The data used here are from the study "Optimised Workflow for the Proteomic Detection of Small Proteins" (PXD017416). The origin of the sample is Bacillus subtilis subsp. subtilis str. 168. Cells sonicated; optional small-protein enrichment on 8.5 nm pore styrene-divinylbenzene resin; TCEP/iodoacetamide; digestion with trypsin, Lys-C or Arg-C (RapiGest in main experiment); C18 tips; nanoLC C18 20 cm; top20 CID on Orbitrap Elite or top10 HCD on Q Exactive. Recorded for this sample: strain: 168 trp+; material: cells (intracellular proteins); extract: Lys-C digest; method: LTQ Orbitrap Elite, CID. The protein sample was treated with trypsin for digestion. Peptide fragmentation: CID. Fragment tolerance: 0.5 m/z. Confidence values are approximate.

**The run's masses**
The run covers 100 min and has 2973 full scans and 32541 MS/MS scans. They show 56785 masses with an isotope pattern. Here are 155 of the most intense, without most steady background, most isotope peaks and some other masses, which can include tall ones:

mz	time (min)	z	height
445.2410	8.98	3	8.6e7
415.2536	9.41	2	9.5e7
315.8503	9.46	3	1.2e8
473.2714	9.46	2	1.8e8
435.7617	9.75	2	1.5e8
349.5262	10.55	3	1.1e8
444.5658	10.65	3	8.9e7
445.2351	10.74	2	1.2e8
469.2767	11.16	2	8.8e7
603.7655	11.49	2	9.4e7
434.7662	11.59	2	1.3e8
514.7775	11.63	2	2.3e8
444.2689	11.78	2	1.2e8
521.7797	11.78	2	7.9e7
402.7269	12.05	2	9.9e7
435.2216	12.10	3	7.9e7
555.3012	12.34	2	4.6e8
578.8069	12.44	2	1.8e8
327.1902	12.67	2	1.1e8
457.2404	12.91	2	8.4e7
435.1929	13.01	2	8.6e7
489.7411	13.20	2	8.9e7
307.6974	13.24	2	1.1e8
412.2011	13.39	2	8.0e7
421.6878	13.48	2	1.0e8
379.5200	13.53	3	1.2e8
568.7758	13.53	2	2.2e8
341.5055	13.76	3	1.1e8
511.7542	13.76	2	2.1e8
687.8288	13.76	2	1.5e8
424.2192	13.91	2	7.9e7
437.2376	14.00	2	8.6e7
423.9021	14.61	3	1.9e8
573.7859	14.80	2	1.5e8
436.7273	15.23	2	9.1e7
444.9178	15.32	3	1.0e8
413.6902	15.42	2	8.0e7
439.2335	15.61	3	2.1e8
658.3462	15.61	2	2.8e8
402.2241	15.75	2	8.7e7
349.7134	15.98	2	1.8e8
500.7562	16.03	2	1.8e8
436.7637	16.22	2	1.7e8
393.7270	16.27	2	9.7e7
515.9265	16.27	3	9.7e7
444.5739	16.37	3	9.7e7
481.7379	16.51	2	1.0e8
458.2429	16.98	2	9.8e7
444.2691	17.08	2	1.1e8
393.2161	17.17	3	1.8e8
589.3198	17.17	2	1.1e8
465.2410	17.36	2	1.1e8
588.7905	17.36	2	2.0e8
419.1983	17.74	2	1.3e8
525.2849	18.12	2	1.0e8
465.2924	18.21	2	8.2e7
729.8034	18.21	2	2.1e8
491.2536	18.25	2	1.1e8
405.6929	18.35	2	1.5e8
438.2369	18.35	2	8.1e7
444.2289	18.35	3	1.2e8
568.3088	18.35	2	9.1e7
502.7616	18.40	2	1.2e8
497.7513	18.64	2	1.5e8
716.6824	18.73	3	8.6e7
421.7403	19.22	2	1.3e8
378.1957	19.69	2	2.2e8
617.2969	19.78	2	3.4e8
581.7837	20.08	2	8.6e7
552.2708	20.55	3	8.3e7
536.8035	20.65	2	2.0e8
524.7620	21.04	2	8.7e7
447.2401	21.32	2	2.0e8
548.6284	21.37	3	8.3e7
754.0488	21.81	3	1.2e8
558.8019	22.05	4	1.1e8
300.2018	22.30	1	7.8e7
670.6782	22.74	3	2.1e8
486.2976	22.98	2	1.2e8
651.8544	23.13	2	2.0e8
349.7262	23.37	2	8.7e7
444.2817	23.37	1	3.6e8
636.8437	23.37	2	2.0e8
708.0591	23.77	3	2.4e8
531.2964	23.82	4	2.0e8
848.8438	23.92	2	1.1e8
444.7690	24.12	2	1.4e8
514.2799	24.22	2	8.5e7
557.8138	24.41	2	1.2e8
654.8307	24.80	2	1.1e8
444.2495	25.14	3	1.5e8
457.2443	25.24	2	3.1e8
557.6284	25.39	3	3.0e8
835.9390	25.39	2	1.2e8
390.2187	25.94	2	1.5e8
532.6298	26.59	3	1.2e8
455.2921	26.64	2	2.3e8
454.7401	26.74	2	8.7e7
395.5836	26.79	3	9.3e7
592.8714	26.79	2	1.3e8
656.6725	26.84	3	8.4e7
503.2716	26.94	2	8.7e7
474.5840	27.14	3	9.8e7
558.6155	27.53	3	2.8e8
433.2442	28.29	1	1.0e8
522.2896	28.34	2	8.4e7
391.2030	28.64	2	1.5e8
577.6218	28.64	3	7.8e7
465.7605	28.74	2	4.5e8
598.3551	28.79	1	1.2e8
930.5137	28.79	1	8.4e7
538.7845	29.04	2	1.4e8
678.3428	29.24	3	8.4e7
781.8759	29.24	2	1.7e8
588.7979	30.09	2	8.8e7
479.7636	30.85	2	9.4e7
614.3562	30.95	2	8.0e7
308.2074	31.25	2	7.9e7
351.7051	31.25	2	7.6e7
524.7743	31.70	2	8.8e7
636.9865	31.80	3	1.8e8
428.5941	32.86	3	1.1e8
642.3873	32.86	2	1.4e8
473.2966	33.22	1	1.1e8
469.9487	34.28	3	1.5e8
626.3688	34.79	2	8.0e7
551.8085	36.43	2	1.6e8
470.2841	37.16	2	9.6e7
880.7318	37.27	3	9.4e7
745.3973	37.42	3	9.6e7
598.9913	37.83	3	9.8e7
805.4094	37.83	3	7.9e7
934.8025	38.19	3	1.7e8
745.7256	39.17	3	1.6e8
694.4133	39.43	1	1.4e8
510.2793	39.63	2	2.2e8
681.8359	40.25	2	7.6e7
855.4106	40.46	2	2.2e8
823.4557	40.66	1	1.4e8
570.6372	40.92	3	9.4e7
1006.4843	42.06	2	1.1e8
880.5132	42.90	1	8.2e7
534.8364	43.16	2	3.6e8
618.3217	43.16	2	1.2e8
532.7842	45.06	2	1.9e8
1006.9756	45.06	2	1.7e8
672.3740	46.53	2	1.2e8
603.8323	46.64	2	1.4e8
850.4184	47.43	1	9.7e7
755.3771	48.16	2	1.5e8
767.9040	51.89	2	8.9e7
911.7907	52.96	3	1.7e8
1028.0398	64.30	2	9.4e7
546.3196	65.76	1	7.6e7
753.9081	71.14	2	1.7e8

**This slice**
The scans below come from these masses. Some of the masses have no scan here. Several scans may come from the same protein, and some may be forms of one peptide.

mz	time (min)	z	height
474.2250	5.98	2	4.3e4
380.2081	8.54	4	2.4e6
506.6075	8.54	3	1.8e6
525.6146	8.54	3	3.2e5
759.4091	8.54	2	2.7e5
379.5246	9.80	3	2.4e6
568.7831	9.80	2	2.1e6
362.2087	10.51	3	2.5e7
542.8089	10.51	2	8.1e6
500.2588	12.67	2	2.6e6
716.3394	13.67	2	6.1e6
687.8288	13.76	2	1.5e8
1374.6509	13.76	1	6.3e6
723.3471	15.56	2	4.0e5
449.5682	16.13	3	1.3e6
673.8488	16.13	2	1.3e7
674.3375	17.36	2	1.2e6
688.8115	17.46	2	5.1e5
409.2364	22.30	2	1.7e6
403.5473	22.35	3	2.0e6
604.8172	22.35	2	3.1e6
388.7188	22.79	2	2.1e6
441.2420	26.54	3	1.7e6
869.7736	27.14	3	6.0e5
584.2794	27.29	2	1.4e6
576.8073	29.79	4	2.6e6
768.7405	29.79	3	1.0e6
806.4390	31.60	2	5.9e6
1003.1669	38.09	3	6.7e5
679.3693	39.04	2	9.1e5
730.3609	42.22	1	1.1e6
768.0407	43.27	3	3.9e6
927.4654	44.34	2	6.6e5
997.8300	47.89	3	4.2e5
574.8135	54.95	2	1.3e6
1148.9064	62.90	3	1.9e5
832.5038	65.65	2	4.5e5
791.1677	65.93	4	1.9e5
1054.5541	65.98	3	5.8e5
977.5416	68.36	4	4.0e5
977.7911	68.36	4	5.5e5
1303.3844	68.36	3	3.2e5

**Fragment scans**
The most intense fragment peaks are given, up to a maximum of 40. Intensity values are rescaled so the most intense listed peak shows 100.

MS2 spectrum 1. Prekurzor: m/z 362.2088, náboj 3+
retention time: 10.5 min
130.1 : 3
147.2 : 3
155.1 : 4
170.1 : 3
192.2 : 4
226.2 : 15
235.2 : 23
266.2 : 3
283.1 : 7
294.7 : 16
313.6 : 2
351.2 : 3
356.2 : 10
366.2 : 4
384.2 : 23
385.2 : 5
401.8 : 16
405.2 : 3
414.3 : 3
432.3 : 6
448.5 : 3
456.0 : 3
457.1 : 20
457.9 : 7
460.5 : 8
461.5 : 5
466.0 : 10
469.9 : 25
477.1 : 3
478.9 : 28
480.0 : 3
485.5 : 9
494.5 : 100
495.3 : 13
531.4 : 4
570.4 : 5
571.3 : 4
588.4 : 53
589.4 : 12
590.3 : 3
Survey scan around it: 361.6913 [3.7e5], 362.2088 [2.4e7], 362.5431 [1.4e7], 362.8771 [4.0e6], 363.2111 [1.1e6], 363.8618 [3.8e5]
Interpretation: PGQTIGVREK
Chance of being right: 0.99
Other candidates: none close
Protein: Small ribosomal subunit protein uS4 (rpsD, P21466)
Matched peaks: {"y1+": 147.2, "y3+": 432.3, "y4+": 531.4, "y5+": 588.4, "y5++": 294.7, "y6++": 351.2, "y7++": 401.8, "y8++": 466.0, "y9++": 494.5, "b2+": 155.1, "b3+": 283.1, "b4+": 384.2, "b8++": 405.2, "b9++": 469.9, "y1-NH3+": 130.1, "y3-H2O+": 414.3, "y5-H2O+": 570.4, "y9-H2O++": 485.5, "b4-H2O+": 366.2, "b4+ M+1": 385.2, "y5+ M+1": 589.4}

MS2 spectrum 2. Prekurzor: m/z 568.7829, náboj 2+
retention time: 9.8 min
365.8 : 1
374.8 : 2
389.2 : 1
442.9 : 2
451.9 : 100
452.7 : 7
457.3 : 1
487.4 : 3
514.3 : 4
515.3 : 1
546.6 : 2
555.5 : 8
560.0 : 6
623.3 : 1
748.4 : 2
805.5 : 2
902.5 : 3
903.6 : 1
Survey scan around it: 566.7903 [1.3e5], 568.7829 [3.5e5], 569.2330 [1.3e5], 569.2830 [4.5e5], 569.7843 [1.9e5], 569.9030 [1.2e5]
Interpretation: YAPGPHGPGQR
Chance of being right: 0.99
Other candidates: none close
Protein: Small ribosomal subunit protein uS4 (rpsD, P21466)
Matched peaks: {"y4+": 457.3, "y5+": 514.3, "y9+": 902.5, "y9++": 451.9, "y10++": 487.4, "b4+": 389.2, "b6+": 623.3, "precursor-H2O++": 560.0, "y5+ M+1": 515.3, "y9+ M+1": 903.6}

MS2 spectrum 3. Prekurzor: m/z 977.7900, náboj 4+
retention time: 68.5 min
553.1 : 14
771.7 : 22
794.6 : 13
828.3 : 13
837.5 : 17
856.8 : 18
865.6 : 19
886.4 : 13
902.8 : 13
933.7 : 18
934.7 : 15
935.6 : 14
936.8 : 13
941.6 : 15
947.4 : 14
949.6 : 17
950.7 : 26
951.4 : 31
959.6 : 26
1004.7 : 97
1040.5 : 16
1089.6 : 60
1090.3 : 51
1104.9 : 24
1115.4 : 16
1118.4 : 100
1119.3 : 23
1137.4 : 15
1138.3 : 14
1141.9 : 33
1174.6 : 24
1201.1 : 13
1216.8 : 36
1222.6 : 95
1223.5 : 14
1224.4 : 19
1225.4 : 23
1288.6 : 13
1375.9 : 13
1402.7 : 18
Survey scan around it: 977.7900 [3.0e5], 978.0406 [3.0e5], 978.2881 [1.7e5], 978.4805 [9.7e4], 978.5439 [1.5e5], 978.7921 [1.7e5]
Interpretation: LEGGEGVFESIRALTLGGIPVVSHLGLTPQSVGVLGGYK isolated at M+1
Chance of being right: 0.40
Other candidates: none of these (0.60)
Protein: 3-methyl-2-oxobutanoate hydroxymethyltransferase (panB, P52996), if the peptide is right
Matched peaks: {"y11++": 553.1, "y14+": 1375.9, "y20++": 1004.7, "y24++": 1174.6, "y25++": 1225.4, "y37+++": 1222.6, "b17++": 865.6, "b19++": 950.7, "b23++": 1141.9, "b28++": 1402.7, "b19-H2O++": 941.6, "y22++ or y32+++": 1089.6, "b11+ or y23++": 1118.4}

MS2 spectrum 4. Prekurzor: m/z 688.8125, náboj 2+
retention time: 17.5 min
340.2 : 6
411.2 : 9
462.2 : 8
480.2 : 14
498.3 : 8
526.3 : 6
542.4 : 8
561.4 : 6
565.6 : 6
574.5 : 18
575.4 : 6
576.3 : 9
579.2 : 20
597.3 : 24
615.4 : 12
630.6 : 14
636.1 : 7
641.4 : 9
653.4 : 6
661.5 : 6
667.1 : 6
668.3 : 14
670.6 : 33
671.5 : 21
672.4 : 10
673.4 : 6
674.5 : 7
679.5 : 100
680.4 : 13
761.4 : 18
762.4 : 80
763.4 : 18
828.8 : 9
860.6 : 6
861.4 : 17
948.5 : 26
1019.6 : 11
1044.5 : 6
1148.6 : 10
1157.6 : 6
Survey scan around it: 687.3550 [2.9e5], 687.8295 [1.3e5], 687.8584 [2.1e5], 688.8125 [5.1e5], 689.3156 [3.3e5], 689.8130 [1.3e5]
Interpretation: Q[Deamidated]VEASVAN[Deamidated]NEADK
Chance of being right: 0.80
Other candidates: Q[Deamidated]VEASVANN[Deamidated]EADK (0.20)
Positional isomers that this scan does not fully resolve.
Protein: Small ribosomal subunit protein bS20 (rpsT, P21477)
Matched peaks (first sequence): {"y4+": 462.2, "y5+": 576.3, "y7+": 762.4, "y8+": 861.4, "y9+": 948.5, "y10+": 1019.6, "y11+": 1148.6, "b6+": 615.4, "b10+": 1044.5, "b3-H2O+": 340.2, "b4-H2O+": 411.2, "b5-H2O+": 498.3, "b6-H2O+": 597.3, "b7-H2O+": 668.3, "precursor-H2O++": 679.5, "y7+ M+1": 763.4}

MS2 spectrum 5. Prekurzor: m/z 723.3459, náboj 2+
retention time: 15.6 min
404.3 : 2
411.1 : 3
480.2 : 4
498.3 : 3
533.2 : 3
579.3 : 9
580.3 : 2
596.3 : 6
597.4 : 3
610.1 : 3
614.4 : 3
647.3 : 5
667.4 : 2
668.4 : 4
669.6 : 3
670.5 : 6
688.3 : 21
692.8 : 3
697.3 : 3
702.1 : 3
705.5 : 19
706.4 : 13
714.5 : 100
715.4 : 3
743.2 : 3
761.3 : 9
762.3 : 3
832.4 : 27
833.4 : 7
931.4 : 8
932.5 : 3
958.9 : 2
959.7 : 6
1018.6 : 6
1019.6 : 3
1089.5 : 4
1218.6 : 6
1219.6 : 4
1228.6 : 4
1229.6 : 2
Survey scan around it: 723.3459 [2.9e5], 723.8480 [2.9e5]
Interpretation: QVEASVANNEADKA
Chance of being right: 0.99
Other candidates: none close
Protein: Small ribosomal subunit protein bS20 (rpsT, P21477)
Matched peaks: {"y4+": 404.3, "y5+": 533.2, "y6+": 647.3, "y7+": 761.3, "y8+": 832.4, "y9+": 931.4, "y10+": 1018.6, "y11+": 1089.5, "y12+": 1218.6, "b6+": 614.4, "b12+": 1228.6, "b4-NH3+": 411.1, "b5-NH3+": 498.3, "b6-H2O+": 596.3, "b7-H2O+": 667.4, "b7-NH3+": 668.4, "precursor-H2O++": 714.5, "y7+ M+1": 762.3, "y8+ M+1": 833.4, "y9+ M+1": 932.5, "y10+ M+1": 1019.6, "y12+ M+1": 1219.6, "b12+ M+1": 1229.6}

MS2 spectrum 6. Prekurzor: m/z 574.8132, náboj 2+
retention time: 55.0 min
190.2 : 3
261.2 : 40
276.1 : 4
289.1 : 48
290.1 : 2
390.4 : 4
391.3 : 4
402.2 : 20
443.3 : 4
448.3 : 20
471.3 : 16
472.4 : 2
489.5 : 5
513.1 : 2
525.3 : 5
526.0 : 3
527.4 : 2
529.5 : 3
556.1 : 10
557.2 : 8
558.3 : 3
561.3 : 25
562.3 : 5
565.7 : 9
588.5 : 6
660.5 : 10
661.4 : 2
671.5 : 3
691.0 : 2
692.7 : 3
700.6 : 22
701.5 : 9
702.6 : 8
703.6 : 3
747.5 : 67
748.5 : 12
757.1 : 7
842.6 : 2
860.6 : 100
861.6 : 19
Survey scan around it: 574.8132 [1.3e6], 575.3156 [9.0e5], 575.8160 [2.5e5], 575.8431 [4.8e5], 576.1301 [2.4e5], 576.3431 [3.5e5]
Interpretation: [Delta:H(2)C(2)]-VYISVLGDEK
Chance of being right: 0.45
Other candidates: none of these (0.55)
Protein: Ribosome-binding factor A (rbfA, P32731), if the peptide is right
Matched peaks: {"y2+": 276.1, "y3+": 391.3, "y4+": 448.3, "y5+": 561.3, "y6+": 660.5, "y7+": 747.5, "y8+": 860.6, "b2+": 289.1, "b3+": 402.2, "b4+": 489.5, "b5+": 588.5, "b6+": 701.5, "y8-H2O+": 842.6, "b4-H2O+": 471.3, "a2+": 261.2, "precursor-H2O++": 565.7, "b4-H2O+ M+1": 472.4, "y5+ M+1": 562.3, "y6+ M+1": 661.4, "y7+ M+1": 748.5, "y8+ M+1": 861.6}

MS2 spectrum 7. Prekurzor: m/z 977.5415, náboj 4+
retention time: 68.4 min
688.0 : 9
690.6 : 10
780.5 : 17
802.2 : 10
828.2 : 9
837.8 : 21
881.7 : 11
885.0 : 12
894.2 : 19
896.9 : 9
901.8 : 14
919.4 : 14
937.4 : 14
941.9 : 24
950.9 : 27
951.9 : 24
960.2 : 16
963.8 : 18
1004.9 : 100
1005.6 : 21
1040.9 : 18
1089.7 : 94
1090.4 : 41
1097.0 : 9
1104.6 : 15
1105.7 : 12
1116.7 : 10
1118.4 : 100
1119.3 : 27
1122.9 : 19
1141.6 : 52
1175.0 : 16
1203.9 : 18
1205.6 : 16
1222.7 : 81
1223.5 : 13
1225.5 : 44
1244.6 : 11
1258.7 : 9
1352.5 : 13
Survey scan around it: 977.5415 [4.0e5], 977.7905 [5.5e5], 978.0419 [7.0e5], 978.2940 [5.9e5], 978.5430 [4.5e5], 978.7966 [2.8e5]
Interpretation: LEGGEGVFESIRALTLGGIPVVSHLGLTPQSVGVLGGYK
Chance of being right: 0.90
Other candidates: none close
Protein: 3-methyl-2-oxobutanoate hydroxymethyltransferase (panB, P52996)
Matched peaks: {"y11+": 1104.6, "y12+": 1205.6, "y20++": 1004.9, "y24++": 1175.0, "y25++": 1225.5, "y37+++": 1222.7, "b10+": 1005.6, "b15++": 780.5, "b18++": 894.2, "b19++": 950.9, "b27+++": 901.8, "y22++ or y32+++": 1089.7, "y23++ or b11+": 1118.4, "b23++ or y34+++": 1141.6, "y11+ M+1": 1105.7}

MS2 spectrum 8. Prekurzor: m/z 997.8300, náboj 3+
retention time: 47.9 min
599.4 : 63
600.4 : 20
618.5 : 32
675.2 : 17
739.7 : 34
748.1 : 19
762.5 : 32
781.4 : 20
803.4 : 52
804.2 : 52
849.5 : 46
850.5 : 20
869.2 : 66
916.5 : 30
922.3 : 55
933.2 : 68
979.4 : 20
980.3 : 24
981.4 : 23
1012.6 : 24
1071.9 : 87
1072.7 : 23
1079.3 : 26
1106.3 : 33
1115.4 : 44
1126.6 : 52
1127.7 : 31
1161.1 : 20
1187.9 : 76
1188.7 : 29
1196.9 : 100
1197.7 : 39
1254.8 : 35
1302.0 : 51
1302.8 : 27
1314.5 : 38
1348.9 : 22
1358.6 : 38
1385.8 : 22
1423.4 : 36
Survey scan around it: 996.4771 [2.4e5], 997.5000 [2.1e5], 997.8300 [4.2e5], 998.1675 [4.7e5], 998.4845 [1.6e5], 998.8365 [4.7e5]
Interpretation: LIHSSSRPDELIEQ[Deamidated]MQNYSYPILEK
Chance of being right: 0.70
Other candidates: LIHSSSRPDELIEQMQ[Deamidated]NYSYPILEK (0.10); none of these (0.20)
Positional isomers that this scan does not fully resolve.
Protein: LOG family protein YvdD (yvdD, O06986), if the peptide is right
Matched peaks (first sequence): {"y5+": 599.4, "y6+": 762.5, "y7+": 849.5, "y8+": 1012.6, "y9+": 1126.6, "y10+": 1254.8, "y11+": 1385.8, "y18++": 1106.3, "y22++": 1314.5, "b7+": 781.4, "b11++": 618.5, "b12+": 1348.9, "b12++": 675.2, "b13++": 739.7, "b14++": 804.2, "b18++": 1071.9, "b20++": 1196.9, "b22++": 1302.0, "b23++": 1358.6, "b24++": 1423.4, "y5+ M+1": 600.4, "y7+ M+1": 850.5, "y9+ M+1": 1127.7}

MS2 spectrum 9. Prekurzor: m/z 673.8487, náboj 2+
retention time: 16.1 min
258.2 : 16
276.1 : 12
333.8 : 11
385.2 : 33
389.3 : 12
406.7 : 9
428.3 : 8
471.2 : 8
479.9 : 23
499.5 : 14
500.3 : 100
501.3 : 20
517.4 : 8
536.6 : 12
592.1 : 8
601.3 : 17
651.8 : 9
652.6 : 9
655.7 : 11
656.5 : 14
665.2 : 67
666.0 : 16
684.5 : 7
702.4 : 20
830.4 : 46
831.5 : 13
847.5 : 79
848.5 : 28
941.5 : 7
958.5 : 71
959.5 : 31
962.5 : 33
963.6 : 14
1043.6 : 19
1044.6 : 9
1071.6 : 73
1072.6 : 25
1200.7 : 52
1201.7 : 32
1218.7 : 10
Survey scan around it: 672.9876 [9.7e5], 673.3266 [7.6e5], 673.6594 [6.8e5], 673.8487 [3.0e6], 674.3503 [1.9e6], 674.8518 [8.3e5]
Interpretation: RLDDTTQQIEK
Chance of being right: 0.99
Other candidates: none close
Protein: Replication initiation control protein YabA (yabA, P37542)
Matched peaks: {"y2+": 276.1, "y3+": 389.3, "y4+": 517.4, "y7+": 847.5, "y8+": 962.5, "b3+": 385.2, "b4+": 500.3, "b5+": 601.3, "b6+": 702.4, "b7+": 830.4, "b8+": 958.5, "b8++": 479.9, "b9+": 1071.6, "b9++": 536.6, "b10+": 1200.7, "y2-H2O+": 258.2, "b6-H2O+": 684.5, "b8-NH3+": 941.5, "a9+": 1043.6, "precursor-H2O++": 665.2, "b4+ M+1": 501.3, "b7+ M+1": 831.5, "y7+ M+1": 848.5, "b8+ M+1": 959.5, "y8+ M+1": 963.6, "b9+ M+1": 1072.6, "b10+ M+1": 1201.7}

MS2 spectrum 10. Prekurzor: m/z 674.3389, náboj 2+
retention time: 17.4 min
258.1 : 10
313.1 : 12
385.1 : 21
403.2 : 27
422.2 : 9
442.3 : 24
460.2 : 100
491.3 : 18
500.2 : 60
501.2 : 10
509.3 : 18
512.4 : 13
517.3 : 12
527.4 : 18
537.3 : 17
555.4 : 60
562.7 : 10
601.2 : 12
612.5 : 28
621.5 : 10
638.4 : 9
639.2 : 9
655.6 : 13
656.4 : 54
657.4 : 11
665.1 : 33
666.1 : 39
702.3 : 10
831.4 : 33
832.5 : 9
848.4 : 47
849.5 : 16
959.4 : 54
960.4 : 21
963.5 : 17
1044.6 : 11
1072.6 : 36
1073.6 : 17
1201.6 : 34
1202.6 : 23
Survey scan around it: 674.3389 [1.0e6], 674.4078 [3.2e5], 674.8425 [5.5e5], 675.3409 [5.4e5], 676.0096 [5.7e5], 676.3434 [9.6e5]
Compared with scan 9, the neutral mass is about 0.98 Da heavier. Recurring here: scan 9's b3+, b4+, b5+, b6+ and y4+.
Interpretation: RLDDTTQ[Deamidated]QIEK
Chance of being right: 0.95
Other candidates: none close
Protein: Replication initiation control protein YabA (yabA, P37542)
Matched peaks: {"y4+": 517.3, "y7+": 848.4, "y8+": 963.5, "b3+": 385.1, "b4+": 500.2, "b5+": 601.2, "b6+": 702.3, "b7+": 831.4, "b8+": 959.4, "b9+": 1072.6, "b10+": 1201.6, "y2-H2O+": 258.1, "precursor-H2O++": 665.1, "b4+ M+1": 501.2, "b7+ M+1": 832.5, "y7+ M+1": 849.5, "b8+ M+1": 960.4, "b9+ M+1": 1073.6, "b10+ M+1": 1202.6}

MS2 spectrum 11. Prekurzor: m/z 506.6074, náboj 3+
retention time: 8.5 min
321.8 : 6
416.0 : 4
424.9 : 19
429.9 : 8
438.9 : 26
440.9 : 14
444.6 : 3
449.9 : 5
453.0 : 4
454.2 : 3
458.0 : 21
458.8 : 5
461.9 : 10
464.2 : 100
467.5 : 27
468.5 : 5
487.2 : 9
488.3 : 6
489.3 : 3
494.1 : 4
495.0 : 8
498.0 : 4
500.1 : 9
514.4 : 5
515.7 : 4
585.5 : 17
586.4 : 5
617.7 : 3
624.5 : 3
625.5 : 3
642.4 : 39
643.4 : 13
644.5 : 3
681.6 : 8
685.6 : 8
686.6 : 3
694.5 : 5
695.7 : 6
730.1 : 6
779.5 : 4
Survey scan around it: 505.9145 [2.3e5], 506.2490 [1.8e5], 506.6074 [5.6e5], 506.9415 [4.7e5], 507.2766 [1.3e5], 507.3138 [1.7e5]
Interpretation: RPYAPGPHGPGQRK
Chance of being right: 0.99
Other candidates: none close
Protein: Small ribosomal subunit protein uS4 (rpsD, P21466)
Matched peaks: {"y5+": 585.5, "y7+": 779.5, "y13++": 681.6, "b8-H2O++ or y8-H2O++": 429.9, "y8++ or b8++": 438.9, "y9++ or b9++": 467.5, "y6+ or b6+": 642.4, "y5+ M+1": 586.4}

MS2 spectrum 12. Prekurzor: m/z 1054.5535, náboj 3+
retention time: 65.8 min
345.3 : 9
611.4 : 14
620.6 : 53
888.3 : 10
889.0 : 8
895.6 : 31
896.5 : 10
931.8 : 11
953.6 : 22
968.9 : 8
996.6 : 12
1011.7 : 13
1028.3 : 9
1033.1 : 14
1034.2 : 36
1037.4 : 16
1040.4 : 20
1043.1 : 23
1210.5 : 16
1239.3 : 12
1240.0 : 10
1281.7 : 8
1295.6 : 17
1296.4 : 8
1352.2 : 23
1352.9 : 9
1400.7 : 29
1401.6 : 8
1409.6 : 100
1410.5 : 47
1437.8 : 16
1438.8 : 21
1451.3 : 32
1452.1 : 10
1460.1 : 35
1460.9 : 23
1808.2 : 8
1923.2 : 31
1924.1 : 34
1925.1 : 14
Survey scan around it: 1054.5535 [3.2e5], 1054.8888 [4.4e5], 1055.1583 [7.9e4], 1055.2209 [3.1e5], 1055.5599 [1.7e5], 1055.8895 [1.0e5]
Interpretation: EQIEQAVRQILEAIGEDPNREGLLDTPK
Chance of being right: 0.90
Other candidates: none close
Protein: GTP cyclohydrolase 1 (folE, P19465)
Matched peaks: {"y3+": 345.3, "y9+": 1028.3, "y11+": 1240.0, "y11++": 620.6, "y19++": 1040.4, "y24+++": 888.3, "y26+++": 968.9, "y27+++": 1011.7, "b12+": 1437.8, "b16+": 1808.2, "b17+": 1923.2, "b21++": 1210.5, "b23++": 1295.6, "b24++": 1352.2, "b25++": 1409.6, "b26++": 1460.1, "b5-NH3+ or y11-H2O++": 611.4, "b16-H2O++ or b24-H2O+++": 895.6, "b25-NH3++ or b25-H2O++": 1400.7, "b17+ M+1": 1924.1}

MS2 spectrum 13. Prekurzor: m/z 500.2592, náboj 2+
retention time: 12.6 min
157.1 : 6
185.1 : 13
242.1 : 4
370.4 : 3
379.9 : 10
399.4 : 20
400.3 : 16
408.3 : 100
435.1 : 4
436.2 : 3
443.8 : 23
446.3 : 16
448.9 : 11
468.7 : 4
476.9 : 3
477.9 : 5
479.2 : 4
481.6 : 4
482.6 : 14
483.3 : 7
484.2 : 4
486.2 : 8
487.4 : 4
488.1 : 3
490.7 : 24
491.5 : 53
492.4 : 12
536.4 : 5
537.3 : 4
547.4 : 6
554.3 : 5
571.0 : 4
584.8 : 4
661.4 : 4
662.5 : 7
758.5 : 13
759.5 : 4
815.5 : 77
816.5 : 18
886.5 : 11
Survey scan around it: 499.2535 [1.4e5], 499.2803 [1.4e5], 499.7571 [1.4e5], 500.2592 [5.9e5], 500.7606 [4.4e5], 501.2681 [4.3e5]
Interpretation: LAGPNTPSDK
Chance of being right: 0.99
Other candidates: none close
Protein: Penicillin-binding protein 1A/1B (ponA, P39793)
Matched peaks: {"y4+": 446.3, "y5+": 547.4, "y6+": 661.4, "y7+": 758.5, "y7++": 379.9, "y8+": 815.5, "y8++": 408.3, "y9+": 886.5, "y9++": 443.8, "b2+": 185.1, "b3+": 242.1, "b6+": 554.3, "y8-H2O++": 399.4, "b6-H2O+": 536.4, "precursor-H2O++": 491.5, "y7+ M+1": 759.5, "y8+ M+1": 816.5}

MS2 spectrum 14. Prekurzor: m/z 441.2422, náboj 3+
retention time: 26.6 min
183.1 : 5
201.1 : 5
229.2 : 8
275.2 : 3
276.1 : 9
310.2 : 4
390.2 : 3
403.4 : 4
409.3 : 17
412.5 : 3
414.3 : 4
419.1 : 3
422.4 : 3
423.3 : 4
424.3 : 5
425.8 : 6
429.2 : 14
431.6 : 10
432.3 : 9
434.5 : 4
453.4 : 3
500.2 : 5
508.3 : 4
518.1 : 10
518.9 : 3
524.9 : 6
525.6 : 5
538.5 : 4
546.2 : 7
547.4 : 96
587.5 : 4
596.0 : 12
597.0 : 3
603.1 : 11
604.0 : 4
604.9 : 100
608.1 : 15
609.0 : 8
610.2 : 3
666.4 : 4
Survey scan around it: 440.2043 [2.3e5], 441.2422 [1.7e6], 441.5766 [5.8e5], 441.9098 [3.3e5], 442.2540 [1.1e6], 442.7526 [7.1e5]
Interpretation: LDSRLDNVVYK
Chance of being right: 0.99
Other candidates: none close
Protein: Small ribosomal subunit protein uS4 (rpsD, P21466)
Matched peaks: {"y2+": 310.2, "y3+": 409.3, "y4+": 508.3, "y7++": 425.8, "y9++": 547.4, "y10++": 604.9, "b2+": 229.2, "y10-H2O++": 596.0, "a2+": 201.1}

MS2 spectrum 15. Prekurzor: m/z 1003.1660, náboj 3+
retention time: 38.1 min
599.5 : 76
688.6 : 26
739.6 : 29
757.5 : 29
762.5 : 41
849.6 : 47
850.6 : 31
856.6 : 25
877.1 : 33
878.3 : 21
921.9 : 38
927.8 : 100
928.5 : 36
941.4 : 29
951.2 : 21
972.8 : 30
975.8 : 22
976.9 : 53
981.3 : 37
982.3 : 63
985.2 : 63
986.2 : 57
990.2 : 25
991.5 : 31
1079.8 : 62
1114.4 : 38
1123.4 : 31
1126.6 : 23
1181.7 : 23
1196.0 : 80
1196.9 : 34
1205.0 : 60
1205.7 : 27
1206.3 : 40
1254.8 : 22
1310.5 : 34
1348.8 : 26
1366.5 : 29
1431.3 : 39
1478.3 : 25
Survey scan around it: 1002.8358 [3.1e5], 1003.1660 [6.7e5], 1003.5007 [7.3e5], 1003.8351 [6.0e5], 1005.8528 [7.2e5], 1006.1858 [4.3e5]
Interpretation: LIHSSSRPDELIEQ[Deamidated]M[Oxidation]QNYSYPILEK
Chance of being right: 0.45
Other candidates: LIHSSSRPDELIEQM[Oxidation]Q[Deamidated]NYSYPILEK (0.40); LIHSSSR[Deamidated]PDELIEQM[Oxidation]QNYSYPILEK (0.05)
Positional isomers that this scan does not fully resolve.
Protein: LOG family protein YvdD (yvdD, O06986)
Matched peaks (first sequence): {"y5+": 599.5, "y6+": 762.5, "y7+": 849.6, "y9+": 1126.6, "y10+": 1254.8, "y18++": 1114.4, "b12+": 1348.8, "b13++": 739.6, "b16++": 941.4, "b19++": 1123.4, "b20++": 1205.0, "b22++": 1310.5, "b23++": 1366.5, "b24++": 1431.3, "y7+ M+1": 850.6}

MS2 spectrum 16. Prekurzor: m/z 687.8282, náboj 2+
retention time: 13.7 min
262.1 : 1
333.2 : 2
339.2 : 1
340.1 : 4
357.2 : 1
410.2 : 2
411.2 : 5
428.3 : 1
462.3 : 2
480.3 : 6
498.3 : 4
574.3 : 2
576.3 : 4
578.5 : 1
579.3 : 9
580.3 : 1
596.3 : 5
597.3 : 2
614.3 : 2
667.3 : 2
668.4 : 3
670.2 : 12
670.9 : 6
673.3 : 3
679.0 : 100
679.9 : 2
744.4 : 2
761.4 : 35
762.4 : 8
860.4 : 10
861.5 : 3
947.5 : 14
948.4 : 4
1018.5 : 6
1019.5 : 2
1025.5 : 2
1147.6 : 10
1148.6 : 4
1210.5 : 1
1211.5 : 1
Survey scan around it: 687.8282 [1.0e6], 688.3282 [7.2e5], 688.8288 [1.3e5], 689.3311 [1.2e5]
Relative to scan 5, the neutral mass is about 71.04 Da lighter. Recurring here: scan 5's b6+. Moved by the same mass: scan 5's y4+ to 333.2 (y3+ here), y5+ to 462.3 (y4+ here), y6+ to 576.3 (y5+ here), y8+ to 761.4 (y7+ here), y9+ to 860.4 (y8+ here).
Interpretation: QVEASVANNEADK
Chance of being right: 0.99
Other candidates: none close
Protein: Small ribosomal subunit protein bS20 (rpsT, P21477)
Matched peaks: {"y2+": 262.1, "y3+": 333.2, "y4+": 462.3, "y5+": 576.3, "y7+": 761.4, "y8+": 860.4, "y9+": 947.5, "y10+": 1018.5, "y11+": 1147.6, "b3+": 357.2, "b4+": 428.3, "b6+": 614.3, "y6-NH3+": 673.3, "b3-H2O+": 339.2, "b3-NH3+": 340.1, "b4-H2O+": 410.2, "b4-NH3+": 411.2, "b5-NH3+": 498.3, "b6-H2O+": 596.3, "b7-H2O+": 667.3, "b7-NH3+": 668.4, "b12-H2O+": 1210.5, "precursor-H2O++": 679.0, "y7+ M+1": 762.4, "y8+ M+1": 861.5, "y9+ M+1": 948.4, "y10+ M+1": 1019.5, "y11+ M+1": 1148.6}

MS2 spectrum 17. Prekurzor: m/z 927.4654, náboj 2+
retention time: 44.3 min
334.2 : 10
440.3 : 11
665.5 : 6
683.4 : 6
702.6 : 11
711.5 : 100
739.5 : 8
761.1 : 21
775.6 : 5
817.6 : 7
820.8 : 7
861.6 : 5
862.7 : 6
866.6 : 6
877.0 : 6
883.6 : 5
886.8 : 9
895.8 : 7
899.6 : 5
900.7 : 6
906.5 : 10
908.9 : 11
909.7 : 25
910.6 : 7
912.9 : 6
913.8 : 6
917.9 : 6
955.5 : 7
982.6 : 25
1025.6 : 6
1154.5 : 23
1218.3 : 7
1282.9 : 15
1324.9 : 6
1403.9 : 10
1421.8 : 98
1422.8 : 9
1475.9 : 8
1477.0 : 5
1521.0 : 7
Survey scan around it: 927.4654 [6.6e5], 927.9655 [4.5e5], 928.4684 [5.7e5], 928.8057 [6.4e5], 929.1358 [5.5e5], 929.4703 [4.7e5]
Interpretation: GYIVPGLGDAGDRMFGTK
Chance of being right: 0.90
Other candidates: none close
Protein: Uracil phosphoribosyltransferase (upp, P39149)
Matched peaks: {"y9+": 982.6, "y11+": 1154.5, "y13+": 1324.9, "y14+": 1421.8, "y14++": 711.5, "y15+": 1521.0, "y15++": 761.1, "y16++": 817.6, "b3+": 334.2, "b15++": 775.6, "y14-H2O+": 1403.9, "b7-NH3+": 683.4, "y6+ or b8-H2O+": 739.5, "y14+ M+1": 1422.8}

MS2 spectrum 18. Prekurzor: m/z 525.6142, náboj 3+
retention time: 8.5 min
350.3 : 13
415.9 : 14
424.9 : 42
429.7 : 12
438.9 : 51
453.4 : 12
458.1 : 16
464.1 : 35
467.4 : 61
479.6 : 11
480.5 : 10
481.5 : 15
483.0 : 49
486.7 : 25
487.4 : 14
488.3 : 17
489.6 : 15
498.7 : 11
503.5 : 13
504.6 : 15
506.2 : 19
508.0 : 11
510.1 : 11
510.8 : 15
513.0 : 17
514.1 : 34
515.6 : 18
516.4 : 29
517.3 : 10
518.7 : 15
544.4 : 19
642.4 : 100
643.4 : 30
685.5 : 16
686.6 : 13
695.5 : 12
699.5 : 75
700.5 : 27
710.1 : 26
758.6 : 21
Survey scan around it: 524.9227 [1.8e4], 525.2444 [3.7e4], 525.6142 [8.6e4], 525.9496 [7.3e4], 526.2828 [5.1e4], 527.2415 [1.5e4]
Interpretation: not identified

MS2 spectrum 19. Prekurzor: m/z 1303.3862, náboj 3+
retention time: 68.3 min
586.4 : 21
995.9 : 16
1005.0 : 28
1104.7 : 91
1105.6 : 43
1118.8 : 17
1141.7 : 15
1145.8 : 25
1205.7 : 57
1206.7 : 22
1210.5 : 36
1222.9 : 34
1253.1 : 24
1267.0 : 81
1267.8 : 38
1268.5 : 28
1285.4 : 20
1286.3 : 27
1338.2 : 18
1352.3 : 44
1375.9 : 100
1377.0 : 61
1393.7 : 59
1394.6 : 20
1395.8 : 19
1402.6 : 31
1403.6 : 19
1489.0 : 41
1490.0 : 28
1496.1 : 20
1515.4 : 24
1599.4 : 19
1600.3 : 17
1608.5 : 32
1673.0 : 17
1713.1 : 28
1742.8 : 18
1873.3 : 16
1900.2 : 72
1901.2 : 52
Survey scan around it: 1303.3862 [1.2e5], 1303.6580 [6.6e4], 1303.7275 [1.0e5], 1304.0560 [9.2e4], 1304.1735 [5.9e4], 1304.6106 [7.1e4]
Interpretation: unidentified

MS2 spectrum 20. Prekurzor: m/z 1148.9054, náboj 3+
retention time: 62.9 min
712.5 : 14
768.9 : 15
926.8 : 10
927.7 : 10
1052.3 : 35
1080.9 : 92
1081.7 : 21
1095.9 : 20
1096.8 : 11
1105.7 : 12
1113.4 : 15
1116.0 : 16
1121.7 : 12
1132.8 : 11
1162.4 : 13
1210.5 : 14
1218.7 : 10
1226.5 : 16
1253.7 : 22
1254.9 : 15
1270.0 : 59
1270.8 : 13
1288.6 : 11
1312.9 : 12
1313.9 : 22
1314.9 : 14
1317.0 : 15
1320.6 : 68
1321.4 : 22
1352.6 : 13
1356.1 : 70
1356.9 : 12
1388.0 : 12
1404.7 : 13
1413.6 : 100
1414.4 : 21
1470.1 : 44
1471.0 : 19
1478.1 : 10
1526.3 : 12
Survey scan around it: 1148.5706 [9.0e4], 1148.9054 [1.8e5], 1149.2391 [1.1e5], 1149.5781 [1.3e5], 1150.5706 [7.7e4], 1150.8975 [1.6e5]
Interpretation: YDNLLDATSQYGPQ[Deamidated]DLLLGRDGLISTGYWAK
Chance of being right: 0.65
Other candidates: YDNLLDATSQ[Deamidated]YGPQDLLLGRDGLISTGYWAK (0.15); none of these (0.20)
Positional isomers that this scan does not fully resolve.
Protein: SPbeta prophage-derived pesticidal crystal protein-like YokG (yokG, O32000), if the peptide is right
Matched peaks (first sequence): {"y11+": 1210.5, "y13++": 712.5, "y14++": 768.9, "y19++": 1052.3, "y20++": 1080.9, "y21++": 1162.4, "y22++": 1226.5, "y23++": 1270.0, "y24++": 1320.6, "y25++": 1356.1, "y26++": 1413.6, "y27++": 1470.1, "b10+": 1121.7}

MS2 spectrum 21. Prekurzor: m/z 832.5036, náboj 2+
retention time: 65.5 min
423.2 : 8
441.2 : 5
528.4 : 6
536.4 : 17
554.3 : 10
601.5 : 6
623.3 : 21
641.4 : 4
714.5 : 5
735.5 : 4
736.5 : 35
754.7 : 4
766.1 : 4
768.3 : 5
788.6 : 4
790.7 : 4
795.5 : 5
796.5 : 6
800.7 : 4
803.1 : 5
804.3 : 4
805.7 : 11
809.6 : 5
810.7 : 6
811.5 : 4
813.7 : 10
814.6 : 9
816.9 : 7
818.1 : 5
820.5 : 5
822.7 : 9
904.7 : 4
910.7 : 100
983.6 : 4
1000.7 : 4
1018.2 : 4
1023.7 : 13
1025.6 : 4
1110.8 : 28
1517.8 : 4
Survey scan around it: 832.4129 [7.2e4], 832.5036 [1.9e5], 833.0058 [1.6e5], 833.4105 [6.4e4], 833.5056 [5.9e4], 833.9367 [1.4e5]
Interpretation: [Delta:H(2)C(2)]-IAETLSIPVIGIGAGVK
Chance of being right: 0.80
Other candidates: none of these (0.20)
Protein: 3-methyl-2-oxobutanoate hydroxymethyltransferase (panB, P52996), if the peptide is right
Matched peaks: {"y7+": 601.5, "y8+": 714.5, "y9+": 813.7, "y10+": 910.7, "y11+": 1023.7, "y12+": 1110.8, "b4+": 441.2, "b5+": 554.3, "b6+": 641.4, "b7+": 754.7, "b16+": 1517.8, "y9-H2O+": 795.5, "y9-NH3+": 796.5, "b4-H2O+": 423.2, "b5-H2O+": 536.4, "b6-H2O+": 623.3, "b7-H2O+": 736.5}

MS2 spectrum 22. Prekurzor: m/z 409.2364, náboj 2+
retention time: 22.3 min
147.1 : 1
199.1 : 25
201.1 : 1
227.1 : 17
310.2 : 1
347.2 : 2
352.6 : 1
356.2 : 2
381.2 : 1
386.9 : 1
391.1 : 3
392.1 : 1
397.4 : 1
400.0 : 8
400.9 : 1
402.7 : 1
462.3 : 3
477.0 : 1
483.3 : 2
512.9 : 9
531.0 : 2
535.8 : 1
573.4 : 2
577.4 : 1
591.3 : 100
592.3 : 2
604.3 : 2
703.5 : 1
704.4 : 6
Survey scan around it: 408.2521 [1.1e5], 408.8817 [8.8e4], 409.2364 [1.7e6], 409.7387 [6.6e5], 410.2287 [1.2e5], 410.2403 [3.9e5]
Interpretation: LIEDSIK
Chance of being right: 0.98
Other candidates: none close
Protein: 3-methyl-2-oxobutanoate hydroxymethyltransferase (panB, P52996)
Matched peaks: {"y3+": 347.2, "y4+": 462.3, "y5+": 591.3, "y6+": 704.4, "b2+": 227.1, "y5-H2O+": 573.4, "a2+": 199.1, "y5+ M+1": 592.3}

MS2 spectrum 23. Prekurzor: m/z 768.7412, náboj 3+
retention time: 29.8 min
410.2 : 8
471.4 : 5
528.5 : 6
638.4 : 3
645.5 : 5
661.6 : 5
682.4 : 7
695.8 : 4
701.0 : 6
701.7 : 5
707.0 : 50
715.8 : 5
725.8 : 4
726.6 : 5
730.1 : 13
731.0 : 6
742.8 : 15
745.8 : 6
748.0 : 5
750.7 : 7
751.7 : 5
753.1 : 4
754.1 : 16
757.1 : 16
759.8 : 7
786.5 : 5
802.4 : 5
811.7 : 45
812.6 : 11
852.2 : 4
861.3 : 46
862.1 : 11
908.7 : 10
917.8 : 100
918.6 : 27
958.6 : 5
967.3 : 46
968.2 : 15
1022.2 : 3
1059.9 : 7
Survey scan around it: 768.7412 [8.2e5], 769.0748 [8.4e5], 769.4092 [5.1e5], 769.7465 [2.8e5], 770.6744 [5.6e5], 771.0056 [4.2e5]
Interpretation: ADGQVLVYHDIIGHGVERTPK
Chance of being right: 0.90
Other candidates: none close
Protein: 3-methyl-2-oxobutanoate hydroxymethyltransferase (panB, P52996)
Matched peaks: {"y7+": 786.5, "y12++": 661.6, "y13++": 730.1, "y14++": 811.7, "y15++": 861.3, "y16++": 917.8, "y17++": 967.3, "y19+++": 707.0, "b5+": 471.4, "y16-H2O++": 908.7}

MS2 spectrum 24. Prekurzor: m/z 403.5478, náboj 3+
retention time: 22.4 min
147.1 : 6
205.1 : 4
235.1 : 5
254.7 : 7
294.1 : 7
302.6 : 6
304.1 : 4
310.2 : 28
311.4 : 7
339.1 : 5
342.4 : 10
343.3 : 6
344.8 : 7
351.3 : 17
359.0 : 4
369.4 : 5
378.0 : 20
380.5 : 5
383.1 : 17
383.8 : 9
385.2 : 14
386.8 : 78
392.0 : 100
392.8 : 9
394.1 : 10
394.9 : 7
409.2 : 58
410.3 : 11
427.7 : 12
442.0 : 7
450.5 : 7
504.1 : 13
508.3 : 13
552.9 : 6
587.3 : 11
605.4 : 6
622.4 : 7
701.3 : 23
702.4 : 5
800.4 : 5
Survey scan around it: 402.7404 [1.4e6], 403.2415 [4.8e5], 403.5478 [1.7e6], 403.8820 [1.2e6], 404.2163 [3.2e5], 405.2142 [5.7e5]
Relative to scan 14, this peptide measures about 113.08 Da lighter. Shared peaks include scan 14's y2+, y3+ and y4+. Shifted by that mass, divided by the ion's charge: that scan's y7++ to 369.4 (y6++ here).
Interpretation: DSRLDNVVYK
Chance of being right: 0.99
Other candidates: none close
Protein: Small ribosomal subunit protein uS4 (rpsD, P21466)
Matched peaks: {"y1+": 147.1, "y2+": 310.2, "y3+": 409.2, "y4+": 508.3, "y4++": 254.7, "y5+": 622.4, "y6++": 369.4, "y8++": 504.1, "b5+": 587.3, "b5++": 294.1, "b6+": 701.3, "b6++": 351.3, "b7+": 800.4, "b8++": 450.5, "b6-H2O++": 342.4, "b7-H2O++": 392.0, "y3+ M+1": 410.3, "b6+ M+1": 702.4}

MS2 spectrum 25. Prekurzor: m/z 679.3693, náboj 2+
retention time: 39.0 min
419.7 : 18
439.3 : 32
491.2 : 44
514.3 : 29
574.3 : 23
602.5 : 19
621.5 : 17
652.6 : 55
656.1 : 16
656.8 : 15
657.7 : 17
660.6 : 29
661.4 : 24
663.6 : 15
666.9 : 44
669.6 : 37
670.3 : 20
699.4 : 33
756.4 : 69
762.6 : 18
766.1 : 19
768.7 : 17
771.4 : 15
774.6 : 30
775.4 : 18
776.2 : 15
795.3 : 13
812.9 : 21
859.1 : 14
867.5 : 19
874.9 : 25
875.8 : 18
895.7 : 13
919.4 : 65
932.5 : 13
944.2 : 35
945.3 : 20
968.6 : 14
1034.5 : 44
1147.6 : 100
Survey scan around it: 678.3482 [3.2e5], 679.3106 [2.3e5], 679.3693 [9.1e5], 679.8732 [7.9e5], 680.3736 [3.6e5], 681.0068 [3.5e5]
Interpretation: PILDYGPVIENK
Chance of being right: 0.99
Other candidates: none close
Protein: Penicillin-binding protein 1A/1B (ponA, P39793)
Matched peaks: {"y6+": 699.4, "y8+": 919.4, "y9+": 1034.5, "y10+": 1147.6, "b4+": 439.3, "b9+": 968.6, "a5+ or y10++": 574.3, "y5+ or b5+": 602.5, "y7+ or b7+": 756.4, "precursor-H2O++": 670.3}

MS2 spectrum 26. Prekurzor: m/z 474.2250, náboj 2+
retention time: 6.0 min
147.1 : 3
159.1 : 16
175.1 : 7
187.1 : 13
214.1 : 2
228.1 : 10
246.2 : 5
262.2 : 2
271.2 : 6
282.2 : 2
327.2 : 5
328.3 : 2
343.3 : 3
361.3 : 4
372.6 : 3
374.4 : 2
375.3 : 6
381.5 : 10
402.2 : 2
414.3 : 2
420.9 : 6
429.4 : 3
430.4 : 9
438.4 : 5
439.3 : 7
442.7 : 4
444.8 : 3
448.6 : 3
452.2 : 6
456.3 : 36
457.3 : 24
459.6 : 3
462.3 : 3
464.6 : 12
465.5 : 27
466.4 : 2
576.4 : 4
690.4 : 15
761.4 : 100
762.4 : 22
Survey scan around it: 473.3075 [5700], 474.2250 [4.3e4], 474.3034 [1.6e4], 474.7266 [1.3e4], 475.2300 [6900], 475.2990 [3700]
Compared with scan 16, this peptide measures about 427.21 Da lighter. Recurring here: that scan's y2+, y4+, y5+ and y7+. Moved by the same mass: scan 16's b6+ to 187.1 (b2+ here).
Interpretation: SVANNEADK
Chance of being right: 0.99
Other candidates: none close
Protein: Small ribosomal subunit protein bS20 (rpsT, P21477)
Matched peaks: {"y1+": 147.1, "y2+": 262.2, "y4+": 462.3, "y5+": 576.4, "y6+": 690.4, "y7+": 761.4, "y7++": 381.5, "b2+": 187.1, "a2+": 159.1, "precursor-H2O++": 465.5, "y7+ M+1": 762.4}

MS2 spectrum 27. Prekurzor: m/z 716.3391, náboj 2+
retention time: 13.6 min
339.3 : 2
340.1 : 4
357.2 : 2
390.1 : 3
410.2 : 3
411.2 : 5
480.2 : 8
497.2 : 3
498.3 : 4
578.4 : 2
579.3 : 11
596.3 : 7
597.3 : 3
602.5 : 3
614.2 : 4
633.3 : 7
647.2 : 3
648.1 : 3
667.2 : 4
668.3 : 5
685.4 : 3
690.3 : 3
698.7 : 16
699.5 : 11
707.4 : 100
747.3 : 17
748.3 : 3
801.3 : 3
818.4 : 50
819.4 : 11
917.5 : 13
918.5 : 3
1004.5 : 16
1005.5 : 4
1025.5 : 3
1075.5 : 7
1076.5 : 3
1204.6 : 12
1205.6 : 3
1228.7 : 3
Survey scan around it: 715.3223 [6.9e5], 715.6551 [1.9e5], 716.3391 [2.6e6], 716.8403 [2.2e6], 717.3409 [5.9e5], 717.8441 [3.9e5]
Compared with scan 16, this peptide measures about 57.02 Da heavier. Recurring here: scan 16's b3+ and b6+. Moved by the same mass: scan 16's y3+ to 390.1, y5+ to 633.3, y7+ to 818.4, y8+ to 917.5, y9+ to 1004.5.
Interpretation: QVEASVANNEAD[Carbamidomethyl]K
Chance of being right: 0.65
Other candidates: QVEASVANNEADK[Carbamidomethyl] (0.05); none of these (0.30)
Positional isomers that this scan does not fully resolve.
Protein: Small ribosomal subunit protein bS20 (rpsT, P21477), if the peptide is right
Matched peaks (first sequence): {"y3+": 390.1, "y5+": 633.3, "y6+": 747.3, "y7+": 818.4, "y8+": 917.5, "y9+": 1004.5, "y10+": 1075.5, "y11+": 1204.6, "b3+": 357.2, "b6+": 614.2, "b7+": 685.4, "y7-NH3+": 801.3, "b3-H2O+": 339.3, "b3-NH3+": 340.1, "b4-H2O+": 410.2, "b4-NH3+": 411.2, "b5-H2O+": 497.2, "b5-NH3+": 498.3, "b6-H2O+": 596.3, "b7-NH3+": 668.3, "b10-NH3+": 1025.5, "precursor-H2O++": 707.4, "y6+ M+1": 748.3, "y7+ M+1": 819.4, "y8+ M+1": 918.5, "y9+ M+1": 1005.5, "y10+ M+1": 1076.5, "y11+ M+1": 1205.6}

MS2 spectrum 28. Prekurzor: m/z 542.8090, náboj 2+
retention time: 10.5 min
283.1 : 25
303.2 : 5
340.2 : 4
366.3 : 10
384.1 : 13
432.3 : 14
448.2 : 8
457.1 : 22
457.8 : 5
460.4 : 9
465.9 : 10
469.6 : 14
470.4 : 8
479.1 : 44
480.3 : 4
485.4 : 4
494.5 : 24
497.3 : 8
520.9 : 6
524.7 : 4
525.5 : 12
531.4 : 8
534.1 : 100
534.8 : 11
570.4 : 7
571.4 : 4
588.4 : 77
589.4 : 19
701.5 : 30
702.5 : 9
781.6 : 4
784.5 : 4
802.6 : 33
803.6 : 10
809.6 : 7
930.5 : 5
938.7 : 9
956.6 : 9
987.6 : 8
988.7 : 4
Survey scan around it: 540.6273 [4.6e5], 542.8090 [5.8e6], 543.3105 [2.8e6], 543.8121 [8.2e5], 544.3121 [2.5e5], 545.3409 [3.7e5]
The same neutral mass as scan 1, in a different charge state and at about the same time. The peaks in common include scan 1's b3+, b4+, y3+, y4+, y5+, y8++ and y9++.
Interpretation: PGQTIGVREK
Chance of being right: 0.99
Other candidates: none close
Protein: Small ribosomal subunit protein uS4 (rpsD, P21466)
Matched peaks: {"y3+": 432.3, "y4+": 531.4, "y5+": 588.4, "y6+": 701.5, "y7+": 802.6, "y8+": 930.5, "y8++": 465.9, "y9+": 987.6, "y9++": 494.5, "b3+": 283.1, "b4+": 384.1, "b5+": 497.3, "b8+": 809.6, "b9+": 938.7, "y5-H2O+": 570.4, "y7-H2O+": 784.5, "y9-H2O++": 485.4, "b4-H2O+": 366.3, "a8+": 781.6, "precursor-H2O++": 534.1, "y5+ M+1": 589.4, "y6+ M+1": 702.5, "y7+ M+1": 803.6, "y9+ M+1": 988.7}

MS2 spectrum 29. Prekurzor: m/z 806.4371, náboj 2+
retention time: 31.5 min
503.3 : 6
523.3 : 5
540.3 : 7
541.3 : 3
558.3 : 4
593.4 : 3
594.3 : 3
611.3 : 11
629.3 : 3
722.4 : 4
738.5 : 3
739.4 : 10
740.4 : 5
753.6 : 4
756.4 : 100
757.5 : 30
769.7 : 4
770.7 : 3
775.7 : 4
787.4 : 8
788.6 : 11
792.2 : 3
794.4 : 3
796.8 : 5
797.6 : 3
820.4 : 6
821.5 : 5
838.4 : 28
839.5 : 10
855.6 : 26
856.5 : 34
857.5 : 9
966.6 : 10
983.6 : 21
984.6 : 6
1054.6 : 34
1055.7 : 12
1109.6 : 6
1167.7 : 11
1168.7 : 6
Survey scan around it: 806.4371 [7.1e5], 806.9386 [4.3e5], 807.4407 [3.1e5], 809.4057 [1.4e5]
Interpretation: TGTGQLAQVPGVEVAGK
Chance of being right: 0.90
Other candidates: none close
Protein: Penicillin-binding protein 1A/1B (ponA, P39793)
Matched peaks: {"y5+": 503.3, "y8+": 756.4, "y9+": 855.6, "y10+": 983.6, "y11+": 1054.6, "y12+": 1167.7, "b6+": 558.3, "b7+": 629.3, "b9+": 856.5, "b12+": 1109.6, "y8-H2O+": 738.5, "y10-NH3+": 966.6, "b6-H2O+": 540.3, "b7-H2O+": 611.3, "b9-H2O+": 838.4, "b8-H2O+ or y8-NH3+": 739.4, "b9+ M+1": 857.5, "y10+ M+1": 984.6, "y11+ M+1": 1055.7, "y12+ M+1": 1168.7}

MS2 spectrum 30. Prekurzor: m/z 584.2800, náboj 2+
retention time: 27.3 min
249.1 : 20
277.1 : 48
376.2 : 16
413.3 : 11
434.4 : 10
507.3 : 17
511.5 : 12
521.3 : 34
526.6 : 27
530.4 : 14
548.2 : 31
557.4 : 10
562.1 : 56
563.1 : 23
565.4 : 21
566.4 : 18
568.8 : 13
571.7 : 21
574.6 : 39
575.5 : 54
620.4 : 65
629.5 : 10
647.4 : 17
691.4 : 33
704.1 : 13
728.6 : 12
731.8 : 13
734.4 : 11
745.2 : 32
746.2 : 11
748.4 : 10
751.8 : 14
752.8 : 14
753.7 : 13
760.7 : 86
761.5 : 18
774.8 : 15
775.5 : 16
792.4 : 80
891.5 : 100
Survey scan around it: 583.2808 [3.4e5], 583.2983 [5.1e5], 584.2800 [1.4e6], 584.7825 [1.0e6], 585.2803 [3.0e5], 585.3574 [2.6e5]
Interpretation: FEVTAVSDDGK
Chance of being right: 0.99
Other candidates: none close
Protein: Penicillin-binding protein 1A/1B (ponA, P39793)
Matched peaks: {"y4+": 434.4, "y5+": 521.3, "y6+": 620.4, "y7+": 691.4, "y8+": 792.4, "y9+": 891.5, "b2+": 277.1, "b3+": 376.2, "b5+": 548.2, "b6+": 647.4, "b7+": 734.4, "b5-H2O+": 530.4, "b6-H2O+": 629.5, "a2+": 249.1, "precursor-H2O++": 575.5}

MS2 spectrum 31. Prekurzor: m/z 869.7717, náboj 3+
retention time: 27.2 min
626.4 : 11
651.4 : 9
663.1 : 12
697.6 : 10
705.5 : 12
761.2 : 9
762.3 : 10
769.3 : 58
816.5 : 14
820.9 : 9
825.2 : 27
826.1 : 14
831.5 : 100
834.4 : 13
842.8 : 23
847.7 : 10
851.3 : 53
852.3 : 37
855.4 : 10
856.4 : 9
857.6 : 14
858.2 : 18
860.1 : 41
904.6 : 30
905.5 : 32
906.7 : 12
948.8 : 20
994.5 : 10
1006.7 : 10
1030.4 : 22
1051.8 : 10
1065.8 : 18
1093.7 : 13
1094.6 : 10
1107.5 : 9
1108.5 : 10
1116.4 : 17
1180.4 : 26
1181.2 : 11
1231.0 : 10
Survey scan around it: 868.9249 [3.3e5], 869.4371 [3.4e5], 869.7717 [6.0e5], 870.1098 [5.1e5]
Interpretation: N[Deamidated]GEVRAIGAGRN[Deamidated]QPVGGFNYATQTK
Chance of being right: 0.25
Other candidates: N[Deamidated]GEVRAIGAGRNQ[Deamidated]PVGGFNYATQTK (0.20); N[Deamidated]GEVRAIGAGRNQPVGGFN[Deamidated]YATQTK (0.05); none of these (0.50)
Positional isomers that this scan does not fully resolve.
Protein: Penicillin-binding protein 1A/1B (ponA, P39793), if the peptide is right
Matched peaks (first sequence): {"y7+": 825.2, "y17++": 905.5, "y22+++": 769.3, "y24+++": 831.5, "b19++": 948.8, "b20++": 1030.4, "b24++": 1231.0, "b9-H2O+": 851.3, "y7+ M+1": 826.1, "b9-H2O+ M+1": 852.3}

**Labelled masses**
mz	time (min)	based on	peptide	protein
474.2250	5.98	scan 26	SVANNEADK	rpsT
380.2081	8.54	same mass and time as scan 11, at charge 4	RPYAPGPHGPGQRK	rpsD
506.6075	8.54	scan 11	RPYAPGPHGPGQRK	rpsD
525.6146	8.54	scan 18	not assigned	-
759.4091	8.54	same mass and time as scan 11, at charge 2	RPYAPGPHGPGQRK	rpsD
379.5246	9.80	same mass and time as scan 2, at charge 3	YAPGPHGPGQR	rpsD
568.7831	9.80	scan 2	YAPGPHGPGQR	rpsD
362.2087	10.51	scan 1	PGQTIGVREK	rpsD
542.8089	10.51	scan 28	PGQTIGVREK	rpsD
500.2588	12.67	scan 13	LAGPNTPSDK	ponA
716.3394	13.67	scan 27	QVEASVANNEAD[Carbamidomethyl]K (uncertain)	rpsT, if the peptide is right
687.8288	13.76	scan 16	QVEASVANNEADK	rpsT
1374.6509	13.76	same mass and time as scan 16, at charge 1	QVEASVANNEADK	rpsT
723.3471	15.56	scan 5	QVEASVANNEADKA	rpsT
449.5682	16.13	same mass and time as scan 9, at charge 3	RLDDTTQQIEK	yabA
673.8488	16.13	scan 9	RLDDTTQQIEK	yabA
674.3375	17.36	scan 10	RLDDTTQ[Deamidated]QIEK	yabA
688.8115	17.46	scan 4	Q[Deamidated]VEASVAN[Deamidated]NEADK (site uncertain)	rpsT
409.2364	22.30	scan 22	LIEDSIK	panB
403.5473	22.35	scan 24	DSRLDNVVYK	rpsD
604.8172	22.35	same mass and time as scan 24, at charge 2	DSRLDNVVYK	rpsD
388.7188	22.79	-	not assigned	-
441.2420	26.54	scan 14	LDSRLDNVVYK	rpsD
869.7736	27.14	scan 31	N[Deamidated]GEVRAIGAGRN[Deamidated]QPVGGFNYATQTK (only a guess)	ponA, if the peptide is right
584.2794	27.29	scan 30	FEVTAVSDDGK	ponA
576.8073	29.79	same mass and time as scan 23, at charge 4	ADGQVLVYHDIIGHGVERTPK	panB
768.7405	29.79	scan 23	ADGQVLVYHDIIGHGVERTPK	panB
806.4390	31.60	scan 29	TGTGQLAQVPGVEVAGK	ponA
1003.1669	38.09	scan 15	LIHSSSRPDELIEQ[Deamidated]M[Oxidation]QNYSYPILEK (site uncertain)	yvdD
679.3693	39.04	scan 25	PILDYGPVIENK	ponA
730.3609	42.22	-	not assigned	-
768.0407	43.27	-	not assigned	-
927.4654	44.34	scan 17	GYIVPGLGDAGDRMFGTK	upp
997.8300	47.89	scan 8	LIHSSSRPDELIEQ[Deamidated]MQNYSYPILEK (uncertain)	yvdD, if the peptide is right
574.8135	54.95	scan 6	[Delta:H(2)C(2)]-VYISVLGDEK (only a guess)	rbfA, if the peptide is right
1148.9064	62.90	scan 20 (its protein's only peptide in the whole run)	YDNLLDATSQYGPQ[Deamidated]DLLLGRDGLISTGYWAK (uncertain)	yokG, if the peptide is right (rests on one peptide)
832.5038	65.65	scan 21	[Delta:H(2)C(2)]-IAETLSIPVIGIGAGVK (uncertain)	panB, if the peptide is right
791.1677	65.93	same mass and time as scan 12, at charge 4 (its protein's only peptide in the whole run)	EQIEQAVRQILEAIGEDPNREGLLDTPK	folE (rests on one peptide)
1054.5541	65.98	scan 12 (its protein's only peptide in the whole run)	EQIEQAVRQILEAIGEDPNREGLLDTPK	folE (rests on one peptide)
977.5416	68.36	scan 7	LEGGEGVFESIRALTLGGIPVVSHLGLTPQSVGVLGGYK	panB
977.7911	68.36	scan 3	LEGGEGVFESIRALTLGGIPVVSHLGLTPQSVGVLGGYK isolated at M+1 (only a guess)	panB, if the peptide is right
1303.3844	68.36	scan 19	not assigned	-

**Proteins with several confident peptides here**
- Scans 1, 2, 11, 14, 24 and 28: 5 peptides of Small ribosomal subunit protein uS4 (rpsD, P21466). These scans cover residues 29-42, 90-100 and 135-144 of its 200 residues.
- Scans 4, 5, 16 and 26: 3 peptides of Small ribosomal subunit protein bS20 (rpsT, P21477). These scans cover residues 34-47 of its 88 residues. Scan 27 may belong here too.
- Scans 7, 22 and 23: 3 peptides of 3-methyl-2-oxobutanoate hydroxymethyltransferase (panB, P52996). These scans cover residues 113-151, 163-169 and 208-228 of its 277 residues. Scans 3 and 21 may belong here too.
- Scans 13, 25, 29 and 30: 4 peptides of Penicillin-binding protein 1A/1B (ponA, P39793). These scans cover residues 394-405, 557-573, 670-679 and 770-780 of its 914 residues. Scan 31 may belong here too.